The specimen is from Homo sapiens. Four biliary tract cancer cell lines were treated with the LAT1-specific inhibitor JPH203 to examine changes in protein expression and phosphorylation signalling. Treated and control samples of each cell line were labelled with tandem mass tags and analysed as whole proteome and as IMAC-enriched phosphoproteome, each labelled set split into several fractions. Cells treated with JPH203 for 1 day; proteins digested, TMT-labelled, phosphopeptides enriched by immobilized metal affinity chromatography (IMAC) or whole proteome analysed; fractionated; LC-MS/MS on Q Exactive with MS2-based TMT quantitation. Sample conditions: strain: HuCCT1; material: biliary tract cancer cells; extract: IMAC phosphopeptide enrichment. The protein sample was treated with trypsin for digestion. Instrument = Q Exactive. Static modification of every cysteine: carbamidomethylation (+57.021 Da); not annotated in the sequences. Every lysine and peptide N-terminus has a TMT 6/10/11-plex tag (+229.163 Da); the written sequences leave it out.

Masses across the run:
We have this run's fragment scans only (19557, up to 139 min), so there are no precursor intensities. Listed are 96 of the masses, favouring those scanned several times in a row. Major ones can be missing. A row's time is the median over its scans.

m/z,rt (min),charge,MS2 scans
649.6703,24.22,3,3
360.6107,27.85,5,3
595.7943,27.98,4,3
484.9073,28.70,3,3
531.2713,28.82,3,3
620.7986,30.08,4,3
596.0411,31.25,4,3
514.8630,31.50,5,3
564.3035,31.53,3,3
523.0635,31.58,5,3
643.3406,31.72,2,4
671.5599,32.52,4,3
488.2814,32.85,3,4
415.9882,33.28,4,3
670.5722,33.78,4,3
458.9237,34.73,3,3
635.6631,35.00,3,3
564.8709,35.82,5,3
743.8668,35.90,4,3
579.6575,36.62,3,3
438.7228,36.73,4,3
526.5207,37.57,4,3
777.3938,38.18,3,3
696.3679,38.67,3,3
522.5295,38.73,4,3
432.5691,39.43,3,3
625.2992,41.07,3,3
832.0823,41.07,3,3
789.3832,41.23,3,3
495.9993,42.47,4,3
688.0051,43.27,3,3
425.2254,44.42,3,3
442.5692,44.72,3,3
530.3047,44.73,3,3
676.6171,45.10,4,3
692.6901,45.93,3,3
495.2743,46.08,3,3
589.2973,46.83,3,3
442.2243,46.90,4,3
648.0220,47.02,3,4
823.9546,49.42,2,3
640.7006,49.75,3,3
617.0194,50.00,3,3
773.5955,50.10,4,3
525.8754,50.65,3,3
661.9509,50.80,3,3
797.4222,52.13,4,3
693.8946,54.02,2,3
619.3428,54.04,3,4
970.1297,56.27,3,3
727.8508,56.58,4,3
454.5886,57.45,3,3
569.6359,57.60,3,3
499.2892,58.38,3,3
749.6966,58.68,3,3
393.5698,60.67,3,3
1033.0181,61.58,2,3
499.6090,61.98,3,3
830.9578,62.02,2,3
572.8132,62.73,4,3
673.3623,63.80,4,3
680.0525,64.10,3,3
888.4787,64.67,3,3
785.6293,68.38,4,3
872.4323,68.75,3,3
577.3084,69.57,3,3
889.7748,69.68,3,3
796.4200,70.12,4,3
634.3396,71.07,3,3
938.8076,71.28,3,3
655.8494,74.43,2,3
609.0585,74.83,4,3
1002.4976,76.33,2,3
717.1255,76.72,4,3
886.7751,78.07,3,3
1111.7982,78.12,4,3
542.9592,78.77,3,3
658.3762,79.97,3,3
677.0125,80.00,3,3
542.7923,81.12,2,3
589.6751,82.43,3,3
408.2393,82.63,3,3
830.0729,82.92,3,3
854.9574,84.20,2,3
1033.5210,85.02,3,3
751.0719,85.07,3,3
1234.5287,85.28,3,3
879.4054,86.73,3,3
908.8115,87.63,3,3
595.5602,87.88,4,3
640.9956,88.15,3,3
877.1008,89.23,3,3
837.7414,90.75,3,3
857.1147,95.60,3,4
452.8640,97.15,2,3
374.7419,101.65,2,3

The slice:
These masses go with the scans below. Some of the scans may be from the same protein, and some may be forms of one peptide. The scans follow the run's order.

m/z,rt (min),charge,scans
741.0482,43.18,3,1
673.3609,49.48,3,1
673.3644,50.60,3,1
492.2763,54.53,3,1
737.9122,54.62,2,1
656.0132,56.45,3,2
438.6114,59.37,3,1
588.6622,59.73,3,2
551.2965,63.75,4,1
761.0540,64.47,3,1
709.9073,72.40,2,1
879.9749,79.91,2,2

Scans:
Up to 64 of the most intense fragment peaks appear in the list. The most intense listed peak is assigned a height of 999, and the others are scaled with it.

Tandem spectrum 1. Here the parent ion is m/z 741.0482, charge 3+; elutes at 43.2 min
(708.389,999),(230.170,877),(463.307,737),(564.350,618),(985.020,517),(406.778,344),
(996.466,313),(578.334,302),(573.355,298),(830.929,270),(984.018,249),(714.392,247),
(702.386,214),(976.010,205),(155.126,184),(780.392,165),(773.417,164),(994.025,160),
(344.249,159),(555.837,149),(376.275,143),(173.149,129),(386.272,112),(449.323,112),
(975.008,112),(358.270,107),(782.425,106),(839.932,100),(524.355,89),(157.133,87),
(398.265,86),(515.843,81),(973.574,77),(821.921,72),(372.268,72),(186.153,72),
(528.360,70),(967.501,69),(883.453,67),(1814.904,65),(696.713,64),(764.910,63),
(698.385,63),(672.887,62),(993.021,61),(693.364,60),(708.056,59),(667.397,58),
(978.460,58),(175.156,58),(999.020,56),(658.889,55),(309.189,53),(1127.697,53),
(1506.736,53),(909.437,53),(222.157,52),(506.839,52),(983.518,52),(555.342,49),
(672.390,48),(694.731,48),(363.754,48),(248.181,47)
ID: RKS(ph)LSDSESDDSK
Posterior probability: 90%
Other candidates: RKSLS(ph)DSESDDSK (5%)
These differ only in where the modification sits.
Protein: Chromobox protein homolog 3 (CBX3, Q13185)
Assignments, assuming the first:
(708.389,999) = precursor-H3PO4^3+,(230.170,877) = whole tag,(463.307,737) = y2,(564.350,618) = b6-H3PO4^2+,(985.020,517) = none,(406.778,344) = b3-H3PO4^2+,
(996.466,313) = y7,(578.334,302) = y3,(573.355,298) = none,(830.929,270) = b11-H3PO4^2+,(984.018,249) = none,(714.392,247) = none,
(702.386,214) = none,(976.010,205) = none,(155.126,184) = none,(780.392,165) = y5,(773.417,164) = b10-H3PO4^2+,(994.025,160) = none,
(344.249,159) = none,(555.837,149) = none,(376.275,143) = y1,(173.149,129) = none,(386.272,112) = b1,(449.323,112) = none,
(975.008,112) = none,(358.270,107) = none,(782.425,106) = none,(839.932,100) = none,(524.355,89) = none,(157.133,87) = none,
(398.265,86) = none,(515.843,81) = none,(973.574,77) = none,(821.921,72) = none,(372.268,72) = b2^2+,(186.153,72) = none,
(528.360,70) = none,(967.501,69) = none,(883.453,67) = none,(1814.904,65) = none,(696.713,64) = none,(764.910,63) = none,
(698.385,63) = none,(672.887,62) = b8-H3PO4^2+ 13C,(993.021,61) = none,(693.364,60) = y4,(708.056,59) = none,(667.397,58) = none,
(978.460,58) = y7-H2O,(175.156,58) = none,(999.020,56) = none,(658.889,55) = none,(309.189,53) = none,(1127.697,53) = b6-H3PO4,
(1506.736,53) = none,(909.437,53) = y6,(222.157,52) = none,(506.839,52) = b5-H3PO4^2+,(983.518,52) = none,(555.342,49) = none,
(672.390,48) = b8-H3PO4^2+,(694.731,48) = none,(363.754,48) = b2-NH3^2+,(248.181,47) = none

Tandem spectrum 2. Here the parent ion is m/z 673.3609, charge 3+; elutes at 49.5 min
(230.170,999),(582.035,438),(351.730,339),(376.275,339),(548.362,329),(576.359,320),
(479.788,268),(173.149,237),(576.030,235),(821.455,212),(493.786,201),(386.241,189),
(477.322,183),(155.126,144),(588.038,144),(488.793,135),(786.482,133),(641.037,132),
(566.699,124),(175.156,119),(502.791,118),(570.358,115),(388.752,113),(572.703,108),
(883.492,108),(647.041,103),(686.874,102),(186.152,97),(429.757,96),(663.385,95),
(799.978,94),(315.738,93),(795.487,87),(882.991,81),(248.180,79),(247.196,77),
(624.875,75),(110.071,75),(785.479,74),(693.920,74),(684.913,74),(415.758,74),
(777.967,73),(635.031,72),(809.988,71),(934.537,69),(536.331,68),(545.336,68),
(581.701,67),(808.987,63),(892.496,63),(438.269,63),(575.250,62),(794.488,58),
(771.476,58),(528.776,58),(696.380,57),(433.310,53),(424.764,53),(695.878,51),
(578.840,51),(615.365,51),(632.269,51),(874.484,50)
ID: KDS(ph)SQLGTDATK
Posterior probability: 95%
Other candidates: nothing close
Protein: Band 4.1-like protein 2 (EPB41L2, O43491)
Assignments:
(230.170,999) = whole tag,(582.035,438) = none,(351.730,339) = b2^2+,(376.275,339) = y1,(548.362,329) = y3,(576.359,320) = none,
(479.788,268) = none,(173.149,237) = none,(576.030,235) = none,(821.455,212) = y6,(493.786,201) = b5-H3PO4^2+,(386.241,189) = b3-H3PO4^2+,
(477.322,183) = y2,(155.126,144) = none,(588.038,144) = none,(488.793,135) = none,(786.482,133) = none,(641.037,132) = none,
(566.699,124) = none,(175.156,119) = none,(502.791,118) = none,(570.358,115) = none,(388.752,113) = none,(572.703,108) = none,
(883.492,108) = none,(647.041,103) = none,(686.874,102) = b9-H3PO4^2+,(186.152,97) = none,(429.757,96) = b4-H3PO4^2+,(663.385,95) = y4,
(799.978,94) = none,(315.738,93) = none,(795.487,87) = none,(882.991,81) = none,(248.180,79) = none,(247.196,77) = none,
(624.875,75) = none,(110.071,75) = none,(785.479,74) = none,(693.920,74) = none,(684.913,74) = none,(415.758,74) = none,
(777.967,73) = none,(635.031,72) = none,(809.988,71) = none,(934.537,69) = y7,(536.331,68) = none,(545.336,68) = none,
(581.701,67) = none,(808.987,63) = none,(892.496,63) = none,(438.269,63) = none,(575.250,62) = none,(794.488,58) = none,
(771.476,58) = b3-H3PO4,(528.776,58) = none,(696.380,57) = none,(433.310,53) = none,(424.764,53) = none,(695.878,51) = none,
(578.840,51) = b7-H3PO4^2+,(615.365,51) = none,(632.269,51) = none,(874.484,50) = none

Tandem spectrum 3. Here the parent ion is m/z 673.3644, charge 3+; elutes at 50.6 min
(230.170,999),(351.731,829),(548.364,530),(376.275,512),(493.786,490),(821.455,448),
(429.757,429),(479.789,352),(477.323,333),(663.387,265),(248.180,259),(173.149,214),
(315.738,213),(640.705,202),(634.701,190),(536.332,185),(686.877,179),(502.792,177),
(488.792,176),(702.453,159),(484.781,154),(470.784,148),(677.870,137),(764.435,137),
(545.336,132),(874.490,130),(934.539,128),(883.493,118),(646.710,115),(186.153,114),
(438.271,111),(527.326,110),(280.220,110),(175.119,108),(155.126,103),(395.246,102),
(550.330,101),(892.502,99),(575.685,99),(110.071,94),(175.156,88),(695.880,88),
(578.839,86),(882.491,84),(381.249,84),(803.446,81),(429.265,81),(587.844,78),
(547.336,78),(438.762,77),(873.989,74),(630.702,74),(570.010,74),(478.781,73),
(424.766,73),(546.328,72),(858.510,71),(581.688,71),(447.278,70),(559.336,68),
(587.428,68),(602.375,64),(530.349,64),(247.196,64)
Same precursor as scan 2. A modification may sit on another residue here, which would move the fragments between the two sites. Recurring here: scan 2's b2^2+, y1, y2, y3, y4, y6 and y7.
ID: KDSS(ph)QLGTDATK
Posterior probability: 98%
Other candidates: nothing close
Protein: Band 4.1-like protein 2 (EPB41L2, O43491)
Assignments:
(230.170,999) = whole tag,(351.731,829) = b2^2+,(548.364,530) = y3,(376.275,512) = y1,(493.786,490) = b5-H3PO4^2+,(821.455,448) = y6,
(429.757,429) = b4-H3PO4^2+,(479.789,352) = none,(477.323,333) = y2,(663.387,265) = y4,(248.180,259) = none,(173.149,214) = none,
(315.738,213) = none,(640.705,202) = precursor-H3PO4^3+,(634.701,190) = none,(536.332,185) = none,(686.877,179) = b9-H3PO4^2+,(502.792,177) = none,
(488.792,176) = none,(702.453,159) = b2,(484.781,154) = none,(470.784,148) = none,(677.870,137) = none,(764.435,137) = y5,
(545.336,132) = none,(874.490,130) = none,(934.539,128) = y7,(883.493,118) = none,(646.710,115) = none,(186.153,114) = none,
(438.271,111) = none,(527.326,110) = none,(280.220,110) = none,(175.119,108) = none,(155.126,103) = none,(395.246,102) = b3^2+,
(550.330,101) = b6-H3PO4^2+,(892.502,99) = none,(575.685,99) = none,(110.071,94) = none,(175.156,88) = none,(695.880,88) = none,
(578.839,86) = b7-H3PO4^2+,(882.491,84) = none,(381.249,84) = none,(803.446,81) = y6-H2O,(429.265,81) = none,(587.844,78) = none,
(547.336,78) = none,(438.762,77) = none,(873.989,74) = none,(630.702,74) = none,(570.010,74) = none,(478.781,73) = none,
(424.766,73) = none,(546.328,72) = none,(858.510,71) = b4-H3PO4,(581.688,71) = none,(447.278,70) = none,(559.336,68) = none,
(587.428,68) = b1,(602.375,64) = none,(530.349,64) = y3-H2O,(247.196,64) = none

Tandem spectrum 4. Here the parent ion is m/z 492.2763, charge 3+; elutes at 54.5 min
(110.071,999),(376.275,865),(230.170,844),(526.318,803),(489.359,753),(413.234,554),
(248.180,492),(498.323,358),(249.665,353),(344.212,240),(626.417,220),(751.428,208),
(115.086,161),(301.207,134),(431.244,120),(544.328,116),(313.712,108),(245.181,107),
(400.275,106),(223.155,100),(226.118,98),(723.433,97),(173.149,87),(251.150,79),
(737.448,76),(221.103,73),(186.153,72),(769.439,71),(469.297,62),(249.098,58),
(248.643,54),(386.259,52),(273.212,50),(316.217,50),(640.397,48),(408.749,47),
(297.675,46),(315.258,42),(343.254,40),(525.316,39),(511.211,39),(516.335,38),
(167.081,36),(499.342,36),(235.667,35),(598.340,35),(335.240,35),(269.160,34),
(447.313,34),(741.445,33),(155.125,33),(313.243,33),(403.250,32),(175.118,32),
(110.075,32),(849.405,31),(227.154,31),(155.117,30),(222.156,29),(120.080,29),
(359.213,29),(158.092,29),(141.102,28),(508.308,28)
ID: NS(ph)LPQHLK
Posterior probability: 99%
Other candidates: nothing close
Protein: Interleukin-10 receptor subunit beta (IL10RB, Q08334)
Assignments:
(110.071,999) = imm. H,(376.275,865) = y1,(230.170,844) = whole tag,(526.318,803) = b3-H3PO4,(489.359,753) = y2,(413.234,554) = b2-H3PO4,
(248.180,492) = none,(498.323,358) = none,(249.665,353) = none,(344.212,240) = b1,(626.417,220) = y3,(751.428,208) = b5-H3PO4,
(115.086,161) = none,(301.207,134) = none,(431.244,120) = none,(544.328,116) = none,(313.712,108) = y3^2+,(245.181,107) = y2^2+,
(400.275,106) = none,(223.155,100) = int(HL-CO),(226.118,98) = int(PQ),(723.433,97) = none,(173.149,87) = none,(251.150,79) = int(HL),
(737.448,76) = y4-NH3,(221.103,73) = none,(186.153,72) = none,(769.439,71) = none,(469.297,62) = none,(249.098,58) = none,
(248.643,54) = none,(386.259,52) = none,(273.212,50) = none,(316.217,50) = a1,(640.397,48) = none,(408.749,47) = none,
(297.675,46) = none,(315.258,42) = none,(343.254,40) = none,(525.316,39) = none,(511.211,39) = b2,(516.335,38) = none,
(167.081,36) = none,(499.342,36) = none,(235.667,35) = none,(598.340,35) = none,(335.240,35) = none,(269.160,34) = none,
(447.313,34) = none,(741.445,33) = none,(155.125,33) = none,(313.243,33) = none,(403.250,32) = none,(175.118,32) = none,
(110.075,32) = none,(849.405,31) = b5,(227.154,31) = none,(155.117,30) = none,(222.156,29) = none,(120.080,29) = none,
(359.213,29) = none,(158.092,29) = none,(141.102,28) = none,(508.308,28) = none

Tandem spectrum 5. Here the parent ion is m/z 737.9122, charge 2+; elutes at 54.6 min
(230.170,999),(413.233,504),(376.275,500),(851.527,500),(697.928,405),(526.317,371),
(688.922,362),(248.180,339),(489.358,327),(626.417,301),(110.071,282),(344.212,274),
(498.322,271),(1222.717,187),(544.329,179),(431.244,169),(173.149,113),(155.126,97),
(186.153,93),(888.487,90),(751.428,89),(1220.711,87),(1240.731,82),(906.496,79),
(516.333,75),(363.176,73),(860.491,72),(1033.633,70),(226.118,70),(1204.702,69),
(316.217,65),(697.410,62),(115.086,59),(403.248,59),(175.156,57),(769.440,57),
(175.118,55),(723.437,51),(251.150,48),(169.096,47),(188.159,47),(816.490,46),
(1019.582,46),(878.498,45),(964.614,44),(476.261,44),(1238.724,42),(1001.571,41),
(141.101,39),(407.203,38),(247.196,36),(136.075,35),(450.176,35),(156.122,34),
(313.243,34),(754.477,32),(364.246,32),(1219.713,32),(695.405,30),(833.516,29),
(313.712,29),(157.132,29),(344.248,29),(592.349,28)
The same neutral mass as scan 4, in a different charge state and at about the same time. The peaks in common include that scan's b1, y1, y2 and y3.
ID: NS(ph)LPQHLK
Posterior probability: 99%
Other candidates: nothing close
Protein: Interleukin-10 receptor subunit beta (IL10RB, Q08334)
Assignments:
(230.170,999) = whole tag,(413.233,504) = b2-H3PO4,(376.275,500) = y1,(851.527,500) = y5,(697.928,405) = none,(526.317,371) = b3-H3PO4,
(688.922,362) = precursor-H3PO4^2+,(248.180,339) = none,(489.358,327) = y2,(626.417,301) = y3,(110.071,282) = imm. H,(344.212,274) = b1,
(498.322,271) = none,(1222.717,187) = none,(544.329,179) = none,(431.244,169) = none,(173.149,113) = none,(155.126,97) = none,
(186.153,93) = none,(888.487,90) = b6-H3PO4,(751.428,89) = b5-H3PO4,(1220.711,87) = none,(1240.731,82) = none,(906.496,79) = none,
(516.333,75) = none,(363.176,73) = int(PQH),(860.491,72) = none,(1033.633,70) = y7-H3PO4,(226.118,70) = int(PQ),(1204.702,69) = none,
(316.217,65) = a1,(697.410,62) = none,(115.086,59) = none,(403.248,59) = none,(175.156,57) = none,(769.440,57) = none,
(175.118,55) = none,(723.437,51) = none,(251.150,48) = int(HL),(169.096,47) = none,(188.159,47) = none,(816.490,46) = none,
(1019.582,46) = none,(878.498,45) = none,(964.614,44) = y6,(476.261,44) = int(LPQH),(1238.724,42) = none,(1001.571,41) = b7-H3PO4,
(141.101,39) = none,(407.203,38) = none,(247.196,36) = none,(136.075,35) = none,(450.176,35) = none,(156.122,34) = none,
(313.243,34) = none,(754.477,32) = y4,(364.246,32) = none,(1219.713,32) = none,(695.405,30) = none,(833.516,29) = none,
(313.712,29) = none,(157.132,29) = none,(344.248,29) = none,(592.349,28) = none

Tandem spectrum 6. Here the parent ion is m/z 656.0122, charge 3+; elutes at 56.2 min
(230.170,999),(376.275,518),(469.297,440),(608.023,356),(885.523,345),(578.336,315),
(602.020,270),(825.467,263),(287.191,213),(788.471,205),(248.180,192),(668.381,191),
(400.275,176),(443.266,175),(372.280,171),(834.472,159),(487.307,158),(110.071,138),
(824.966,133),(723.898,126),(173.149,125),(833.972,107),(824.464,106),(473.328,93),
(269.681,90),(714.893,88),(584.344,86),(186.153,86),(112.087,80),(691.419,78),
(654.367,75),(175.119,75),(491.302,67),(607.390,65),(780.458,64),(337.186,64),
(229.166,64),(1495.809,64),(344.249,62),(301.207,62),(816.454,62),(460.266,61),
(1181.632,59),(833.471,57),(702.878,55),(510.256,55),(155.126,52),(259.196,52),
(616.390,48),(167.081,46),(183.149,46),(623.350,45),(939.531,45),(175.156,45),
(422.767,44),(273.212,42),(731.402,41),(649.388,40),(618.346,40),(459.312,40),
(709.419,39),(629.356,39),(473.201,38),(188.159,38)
ID: GIS(ph)PM(ox)NRPPLSDK
Posterior probability: 99%
Other candidates: nothing close
Protein: UAP56-interacting factor (FYTTD1, Q96QD9)
Assignments:
(230.170,999) = whole tag,(376.275,518) = y1,(469.297,440) = b3-H3PO4,(608.023,356) = none,(885.523,345) = y6,(578.336,315) = y3,
(602.020,270) = none,(825.467,263) = none,(287.191,213) = b1,(788.471,205) = y5,(248.180,192) = none,(668.381,191) = none,
(400.275,176) = b2,(443.266,175) = y6^2+,(372.280,171) = a2,(834.472,159) = none,(487.307,158) = none,(110.071,138) = none,
(824.966,133) = none,(723.898,126) = none,(173.149,125) = none,(833.972,107) = none,(824.464,106) = none,(473.328,93) = none,
(269.681,90) = none,(714.893,88) = none,(584.344,86) = none,(186.153,86) = none,(112.087,80) = imm. R-NH3,(691.419,78) = y4,
(654.367,75) = none,(175.119,75) = none,(491.302,67) = y2,(607.390,65) = none,(780.458,64) = none,(337.186,64) = none,
(229.166,64) = none,(1495.809,64) = none,(344.249,62) = none,(301.207,62) = none,(816.454,62) = none,(460.266,61) = none,
(1181.632,59) = none,(833.471,57) = none,(702.878,55) = none,(510.256,55) = int(PPLSD),(155.126,52) = none,(259.196,52) = a1,
(616.390,48) = none,(167.081,46) = none,(183.149,46) = none,(623.350,45) = precursor-H3PO4^3+,(939.531,45) = none,(175.156,45) = none,
(422.767,44) = none,(273.212,42) = none,(731.402,41) = none,(649.388,40) = none,(618.346,40) = none,(459.312,40) = none,
(709.419,39) = none,(629.356,39) = none,(473.201,38) = none,(188.159,38) = none

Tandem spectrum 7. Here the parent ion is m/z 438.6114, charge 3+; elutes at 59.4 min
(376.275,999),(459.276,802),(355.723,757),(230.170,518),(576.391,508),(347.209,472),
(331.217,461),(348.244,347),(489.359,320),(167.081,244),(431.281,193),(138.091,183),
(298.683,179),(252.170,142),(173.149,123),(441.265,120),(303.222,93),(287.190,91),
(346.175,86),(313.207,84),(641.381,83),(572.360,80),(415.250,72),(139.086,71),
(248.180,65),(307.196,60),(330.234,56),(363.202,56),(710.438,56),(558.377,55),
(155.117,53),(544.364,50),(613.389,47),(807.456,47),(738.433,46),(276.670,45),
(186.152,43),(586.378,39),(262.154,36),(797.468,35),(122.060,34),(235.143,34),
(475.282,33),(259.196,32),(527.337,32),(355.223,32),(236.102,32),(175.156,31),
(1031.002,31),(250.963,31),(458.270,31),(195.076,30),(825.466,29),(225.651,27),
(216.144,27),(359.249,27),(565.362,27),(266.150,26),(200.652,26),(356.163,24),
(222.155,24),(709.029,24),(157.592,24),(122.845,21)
ID: QAALPDLK
Posterior probability: 95%
Other candidates: nothing close
Protein: Dual oxidase maturation factor 2 (DUOXA2, Q1HG44)
Assignments:
(376.275,999) = y1,(459.276,802) = none,(355.723,757) = none,(230.170,518) = whole tag,(576.391,508) = none,(347.209,472) = none,
(331.217,461) = none,(348.244,347) = none,(489.359,320) = y2,(167.081,244) = none,(431.281,193) = none,(138.091,183) = none,
(298.683,179) = none,(252.170,142) = none,(173.149,123) = none,(441.265,120) = none,(303.222,93) = none,(287.190,91) = none,
(346.175,86) = none,(313.207,84) = none,(641.381,83) = none,(572.360,80) = none,(415.250,72) = none,(139.086,71) = none,
(248.180,65) = none,(307.196,60) = none,(330.234,56) = a1,(363.202,56) = none,(710.438,56) = b5,(558.377,55) = none,
(155.117,53) = none,(544.364,50) = none,(613.389,47) = b4,(807.456,47) = b6-H2O,(738.433,46) = none,(276.670,45) = none,
(186.152,43) = none,(586.378,39) = y3-H2O,(262.154,36) = none,(797.468,35) = a6,(122.060,34) = none,(235.143,34) = none,
(475.282,33) = none,(259.196,32) = none,(527.337,32) = none,(355.223,32) = none,(236.102,32) = none,(175.156,31) = none,
(1031.002,31) = none,(250.963,31) = none,(458.270,31) = none,(195.076,30) = none,(825.466,29) = b6,(225.651,27) = none,
(216.144,27) = none,(359.249,27) = y1-NH3,(565.362,27) = none,(266.150,26) = none,(200.652,26) = none,(356.163,24) = none,
(222.155,24) = none,(709.029,24) = none,(157.592,24) = none,(122.845,21) = none

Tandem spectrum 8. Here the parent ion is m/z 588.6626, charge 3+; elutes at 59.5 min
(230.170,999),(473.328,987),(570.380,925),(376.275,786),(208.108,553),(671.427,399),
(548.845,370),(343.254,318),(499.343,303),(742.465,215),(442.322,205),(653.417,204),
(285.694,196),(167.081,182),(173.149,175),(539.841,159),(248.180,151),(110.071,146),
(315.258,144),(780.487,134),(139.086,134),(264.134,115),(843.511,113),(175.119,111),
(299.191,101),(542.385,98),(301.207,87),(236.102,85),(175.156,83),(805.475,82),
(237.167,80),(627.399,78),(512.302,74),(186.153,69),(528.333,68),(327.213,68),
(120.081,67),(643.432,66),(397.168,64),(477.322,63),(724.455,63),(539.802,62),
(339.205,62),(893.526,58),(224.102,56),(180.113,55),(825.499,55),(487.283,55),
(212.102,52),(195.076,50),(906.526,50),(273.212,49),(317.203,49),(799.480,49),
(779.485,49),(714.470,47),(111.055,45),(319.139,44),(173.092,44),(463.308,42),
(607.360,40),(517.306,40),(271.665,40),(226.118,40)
ID: LVGATATSS(ph)PPPK
Posterior probability: 85%
Other candidates: LVGATATS(ph)SPPPK (15%)
These differ only in where the modification sits.
Protein: UAP56-interacting factor (FYTTD1, Q96QD9)
Assignments, assuming the first:
(230.170,999) = whole tag,(473.328,987) = y2,(570.380,925) = b4,(376.275,786) = y1,(208.108,553) = none,(671.427,399) = b5,
(548.845,370) = none,(343.254,318) = b1,(499.343,303) = b3,(742.465,215) = b6,(442.322,205) = b2,(653.417,204) = b5-H2O,
(285.694,196) = y3^2+,(167.081,182) = none,(173.149,175) = none,(539.841,159) = none,(248.180,151) = none,(110.071,146) = none,
(315.258,144) = a1,(780.487,134) = none,(139.086,134) = none,(264.134,115) = none,(843.511,113) = b7,(175.119,111) = none,
(299.191,101) = none,(542.385,98) = a4,(301.207,87) = none,(236.102,85) = none,(175.156,83) = none,(805.475,82) = none,
(237.167,80) = y2^2+,(627.399,78) = none,(512.302,74) = none,(186.153,69) = none,(528.333,68) = none,(327.213,68) = none,
(120.081,67) = none,(643.432,66) = a5,(397.168,64) = none,(477.322,63) = none,(724.455,63) = b6-H2O,(539.802,62) = none,
(339.205,62) = none,(893.526,58) = none,(224.102,56) = none,(180.113,55) = none,(825.499,55) = b7-H2O,(487.283,55) = none,
(212.102,52) = none,(195.076,50) = none,(906.526,50) = none,(273.212,49) = none,(317.203,49) = none,(799.480,49) = none,
(779.485,49) = none,(714.470,47) = a6,(111.055,45) = none,(319.139,44) = none,(173.092,44) = int(AT),(463.308,42) = none,
(607.360,40) = none,(517.306,40) = none,(271.665,40) = none,(226.118,40) = none

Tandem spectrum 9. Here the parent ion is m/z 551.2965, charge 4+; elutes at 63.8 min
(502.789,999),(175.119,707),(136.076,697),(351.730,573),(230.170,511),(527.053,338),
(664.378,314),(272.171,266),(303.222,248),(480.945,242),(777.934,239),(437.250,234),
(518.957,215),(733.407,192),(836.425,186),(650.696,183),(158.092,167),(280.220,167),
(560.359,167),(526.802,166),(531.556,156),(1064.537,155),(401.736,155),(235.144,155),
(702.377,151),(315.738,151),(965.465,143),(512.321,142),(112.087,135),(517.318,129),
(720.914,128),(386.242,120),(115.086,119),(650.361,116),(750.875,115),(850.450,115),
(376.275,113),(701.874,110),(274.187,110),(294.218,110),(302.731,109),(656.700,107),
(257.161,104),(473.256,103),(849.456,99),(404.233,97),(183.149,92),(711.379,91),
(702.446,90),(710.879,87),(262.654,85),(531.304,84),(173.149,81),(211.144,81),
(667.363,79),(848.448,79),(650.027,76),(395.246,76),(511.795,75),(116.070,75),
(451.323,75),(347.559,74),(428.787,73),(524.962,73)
ID: KN(deam)S(ph)LRVEGDNIYVR
Posterior probability: 90%
Other candidates: nothing close
Protein: Band 4.1-like protein 2 (EPB41L2, O43491)
Assignments:
(502.789,999) = none,(175.119,707) = y1,(136.076,697) = imm. Y,(351.730,573) = b2^2+,(230.170,511) = whole tag,(527.053,338) = precursor-H3PO4^4+ 13C,
(664.378,314) = y5,(272.171,266) = none,(303.222,248) = none,(480.945,242) = none,(777.934,239) = b10-H3PO4^2+,(437.250,234) = y3,
(518.957,215) = none,(733.407,192) = none,(836.425,186) = y7,(650.696,183) = none,(158.092,167) = y1-NH3,(280.220,167) = none,
(560.359,167) = none,(526.802,166) = precursor-H3PO4^4+,(531.556,156) = none,(1064.537,155) = y9,(401.736,155) = none,(235.144,155) = none,
(702.377,151) = y12-H3PO4^2+ 13C,(315.738,151) = none,(965.465,143) = y8,(512.321,142) = none,(112.087,135) = imm. R-NH3,(517.318,129) = none,
(720.914,128) = b9-H3PO4^2+,(386.242,120) = b3-H3PO4^2+,(115.086,119) = none,(650.361,116) = none,(750.875,115) = none,(850.450,115) = none,
(376.275,113) = none,(701.874,110) = y12-H3PO4^2+,(274.187,110) = y2,(294.218,110) = b1^2+,(302.731,109) = none,(656.700,107) = none,
(257.161,104) = y2-NH3,(473.256,103) = none,(849.456,99) = none,(404.233,97) = none,(183.149,92) = none,(711.379,91) = none,
(702.446,90) = none,(710.879,87) = none,(262.654,85) = none,(531.304,84) = none,(173.149,81) = none,(211.144,81) = none,
(667.363,79) = y11^2+,(848.448,79) = none,(650.027,76) = none,(395.246,76) = none,(511.795,75) = none,(116.070,75) = none,
(451.323,75) = none,(347.559,74) = none,(428.787,73) = none,(524.962,73) = none

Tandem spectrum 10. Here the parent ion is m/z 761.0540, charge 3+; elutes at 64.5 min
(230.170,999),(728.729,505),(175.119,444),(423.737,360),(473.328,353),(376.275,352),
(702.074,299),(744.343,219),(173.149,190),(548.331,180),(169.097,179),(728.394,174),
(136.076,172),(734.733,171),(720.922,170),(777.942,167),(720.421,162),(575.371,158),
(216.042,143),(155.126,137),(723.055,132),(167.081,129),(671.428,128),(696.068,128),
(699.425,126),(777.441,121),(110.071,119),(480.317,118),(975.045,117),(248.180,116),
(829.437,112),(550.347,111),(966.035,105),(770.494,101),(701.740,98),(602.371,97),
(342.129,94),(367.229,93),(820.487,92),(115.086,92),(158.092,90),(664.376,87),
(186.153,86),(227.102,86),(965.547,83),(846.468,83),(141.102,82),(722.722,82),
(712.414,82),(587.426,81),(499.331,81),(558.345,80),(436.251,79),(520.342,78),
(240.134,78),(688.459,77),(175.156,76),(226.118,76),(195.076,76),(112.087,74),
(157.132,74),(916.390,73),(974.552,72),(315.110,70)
ID: KNS(ph)LRVEGDNIY(ph)VR
Posterior probability: 99%
Other candidates: nothing close
Protein: Band 4.1-like protein 2 (EPB41L2, O43491)
Assignments:
(230.170,999) = whole tag,(728.729,505) = none,(175.119,444) = y1,(423.737,360) = none,(473.328,353) = none,(376.275,352) = none,
(702.074,299) = none,(744.343,219) = y5,(173.149,190) = none,(548.331,180) = none,(169.097,179) = none,(728.394,174) = precursor-H3PO4^3+,
(136.076,172) = imm. Y,(734.733,171) = none,(720.922,170) = b9-H3PO4^2+ 13C,(777.942,167) = b10-H3PO4^2+ 13C,(720.421,162) = b9-H3PO4^2+,(575.371,158) = none,
(216.042,143) = imm. Y(ph),(155.126,137) = none,(723.055,132) = none,(167.081,129) = none,(671.428,128) = none,(696.068,128) = none,
(699.425,126) = none,(777.441,121) = b10-H3PO4^2+,(110.071,119) = none,(480.317,118) = none,(975.045,117) = none,(248.180,116) = none,
(829.437,112) = none,(550.347,111) = none,(966.035,105) = none,(770.494,101) = b3-H3PO4,(701.740,98) = none,(602.371,97) = none,
(342.129,94) = none,(367.229,93) = none,(820.487,92) = none,(115.086,92) = none,(158.092,90) = y1-NH3,(664.376,87) = none,
(186.153,86) = none,(227.102,86) = none,(965.547,83) = none,(846.468,83) = none,(141.102,82) = none,(722.722,82) = none,
(712.414,82) = none,(587.426,81) = b1,(499.331,81) = none,(558.345,80) = none,(436.251,79) = none,(520.342,78) = b5-H3PO4^2+,
(240.134,78) = none,(688.459,77) = none,(175.156,76) = none,(226.118,76) = none,(195.076,76) = none,(112.087,74) = imm. R-NH3,
(157.132,74) = none,(916.390,73) = y7,(974.552,72) = none,(315.110,70) = none

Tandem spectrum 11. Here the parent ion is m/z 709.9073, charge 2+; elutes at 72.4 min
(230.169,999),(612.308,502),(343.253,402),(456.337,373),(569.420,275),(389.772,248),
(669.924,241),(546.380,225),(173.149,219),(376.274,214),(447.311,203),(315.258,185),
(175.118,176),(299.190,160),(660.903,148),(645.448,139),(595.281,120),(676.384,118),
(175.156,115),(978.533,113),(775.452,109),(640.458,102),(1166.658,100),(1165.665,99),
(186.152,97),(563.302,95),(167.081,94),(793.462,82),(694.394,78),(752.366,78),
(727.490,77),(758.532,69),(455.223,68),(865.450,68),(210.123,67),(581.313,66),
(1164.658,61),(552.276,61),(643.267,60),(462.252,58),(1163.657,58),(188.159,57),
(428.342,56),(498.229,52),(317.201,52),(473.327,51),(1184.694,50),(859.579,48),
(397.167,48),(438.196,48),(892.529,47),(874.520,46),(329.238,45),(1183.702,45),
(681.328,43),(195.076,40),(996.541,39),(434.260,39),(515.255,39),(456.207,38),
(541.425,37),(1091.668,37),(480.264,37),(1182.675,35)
ID: S(ph)YTLVVAK
Posterior probability: 98%
Other candidates: nothing close
Protein: Band 4.1-like protein 2 (EPB41L2, O43491)
Assignments:
(230.169,999) = whole tag,(612.308,502) = none,(343.253,402) = none,(456.337,373) = none,(569.420,275) = none,(389.772,248) = none,
(669.924,241) = none,(546.380,225) = y3,(173.149,219) = none,(376.274,214) = y1,(447.311,203) = y2,(315.258,185) = none,
(175.118,176) = none,(299.190,160) = none,(660.903,148) = none,(645.448,139) = y4,(595.281,120) = none,(676.384,118) = b4-H3PO4,
(175.156,115) = none,(978.533,113) = none,(775.452,109) = b5-H3PO4,(640.458,102) = none,(1166.658,100) = none,(1165.665,99) = none,
(186.152,97) = none,(563.302,95) = b3-H3PO4,(167.081,94) = none,(793.462,82) = none,(694.394,78) = none,(752.366,78) = none,
(727.490,77) = none,(758.532,69) = y5,(455.223,68) = none,(865.450,68) = none,(210.123,67) = none,(581.313,66) = none,
(1164.658,61) = none,(552.276,61) = none,(643.267,60) = b3-H2O,(462.252,58) = b2-H3PO4,(1163.657,58) = none,(188.159,57) = none,
(428.342,56) = none,(498.229,52) = none,(317.201,52) = none,(473.327,51) = none,(1184.694,50) = none,(859.579,48) = y6,
(397.167,48) = b1,(438.196,48) = none,(892.529,47) = none,(874.520,46) = b6-H3PO4,(329.238,45) = none,(1183.702,45) = none,
(681.328,43) = none,(195.076,40) = none,(996.541,39) = none,(434.260,39) = none,(515.255,39) = none,(456.207,38) = none,
(541.425,37) = none,(1091.668,37) = none,(480.264,37) = none,(1182.675,35) = none

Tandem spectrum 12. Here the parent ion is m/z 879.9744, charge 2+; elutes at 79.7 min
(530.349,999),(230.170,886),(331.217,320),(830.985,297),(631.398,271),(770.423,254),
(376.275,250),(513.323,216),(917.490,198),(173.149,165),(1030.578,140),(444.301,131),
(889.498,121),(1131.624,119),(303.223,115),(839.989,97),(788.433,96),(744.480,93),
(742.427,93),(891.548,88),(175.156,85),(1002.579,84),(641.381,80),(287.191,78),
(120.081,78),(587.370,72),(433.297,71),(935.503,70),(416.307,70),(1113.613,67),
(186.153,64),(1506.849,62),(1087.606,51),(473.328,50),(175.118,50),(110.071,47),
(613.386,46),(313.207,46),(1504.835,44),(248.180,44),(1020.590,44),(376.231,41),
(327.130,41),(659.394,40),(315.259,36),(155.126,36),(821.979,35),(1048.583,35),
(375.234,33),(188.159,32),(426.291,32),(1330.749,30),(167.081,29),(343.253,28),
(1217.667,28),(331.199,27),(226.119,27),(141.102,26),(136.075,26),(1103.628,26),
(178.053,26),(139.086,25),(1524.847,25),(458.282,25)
ID: TIS(ph)QEFLTPGK
Posterior probability: 99%
Other candidates: nothing close
Protein: Nexilin (NEXN, Q0ZGT2)
Assignments:
(530.349,999) = y3,(230.170,886) = whole tag,(331.217,320) = b1,(830.985,297) = precursor-H3PO4^2+,(631.398,271) = y4,(770.423,254) = b5-H3PO4,
(376.275,250) = y1,(513.323,216) = b3-H3PO4,(917.490,198) = b6-H3PO4,(173.149,165) = none,(1030.578,140) = b7-H3PO4,(444.301,131) = b2,
(889.498,121) = none,(1131.624,119) = b8-H3PO4,(303.223,115) = a1,(839.989,97) = none,(788.433,96) = none,(744.480,93) = y5,
(742.427,93) = none,(891.548,88) = y6,(175.156,85) = none,(1002.579,84) = y7-H2O,(641.381,80) = b4-H3PO4,(287.191,78) = none,
(120.081,78) = imm. F,(587.370,72) = none,(433.297,71) = y2,(935.503,70) = none,(416.307,70) = a2,(1113.613,67) = none,
(186.153,64) = none,(1506.849,62) = none,(1087.606,51) = none,(473.328,50) = none,(175.118,50) = none,(110.071,47) = none,
(613.386,46) = y4-H2O,(313.207,46) = none,(1504.835,44) = none,(248.180,44) = none,(1020.590,44) = y7,(376.231,41) = none,
(327.130,41) = none,(659.394,40) = none,(315.259,36) = none,(155.126,36) = none,(821.979,35) = none,(1048.583,35) = none,
(375.234,33) = none,(188.159,32) = none,(426.291,32) = b2-H2O,(1330.749,30) = y10-H3PO4,(167.081,29) = none,(343.253,28) = none,
(1217.667,28) = y9-H3PO4,(331.199,27) = none,(226.119,27) = none,(141.102,26) = none,(136.075,26) = none,(1103.628,26) = none,
(178.053,26) = none,(139.086,25) = none,(1524.847,25) = none,(458.282,25) = none

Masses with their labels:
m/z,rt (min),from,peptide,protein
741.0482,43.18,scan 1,RKS(ph)LSDSESDDSK (site uncertain),CBX3
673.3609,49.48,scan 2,KDS(ph)SQLGTDATK,EPB41L2
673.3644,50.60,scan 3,KDSS(ph)QLGTDATK,EPB41L2
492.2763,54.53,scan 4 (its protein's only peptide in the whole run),NS(ph)LPQHLK,IL10RB (rests on one peptide)
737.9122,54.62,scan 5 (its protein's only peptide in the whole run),NS(ph)LPQHLK,IL10RB (rests on one peptide)
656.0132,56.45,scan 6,GIS(ph)PM(ox)NRPPLSDK,FYTTD1
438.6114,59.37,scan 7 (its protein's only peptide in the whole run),QAALPDLK,DUOXA2 (rests on one peptide)
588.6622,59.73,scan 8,LVGATATSS(ph)PPPK (site uncertain),FYTTD1
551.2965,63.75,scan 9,KN(deam)S(ph)LRVEGDNIYVR,EPB41L2
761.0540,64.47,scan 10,KNS(ph)LRVEGDNIY(ph)VR,EPB41L2
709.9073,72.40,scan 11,S(ph)YTLVVAK,EPB41L2
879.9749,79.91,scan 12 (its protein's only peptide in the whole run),TIS(ph)QEFLTPGK,NEXN (rests on one peptide)

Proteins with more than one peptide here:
- Scans 2, 3, 9, 10 and 11: 3 peptides of Band 4.1-like protein 2 (EPB41L2, O43491). These scans cover residues 13-24, 87-94 and 612-625 of its 1005 residues.
- Scans 6 and 8: 2 peptides of UAP56-interacting factor (FYTTD1, Q96QD9). These scans cover residues 8-20 and 116-128 of its 318 residues.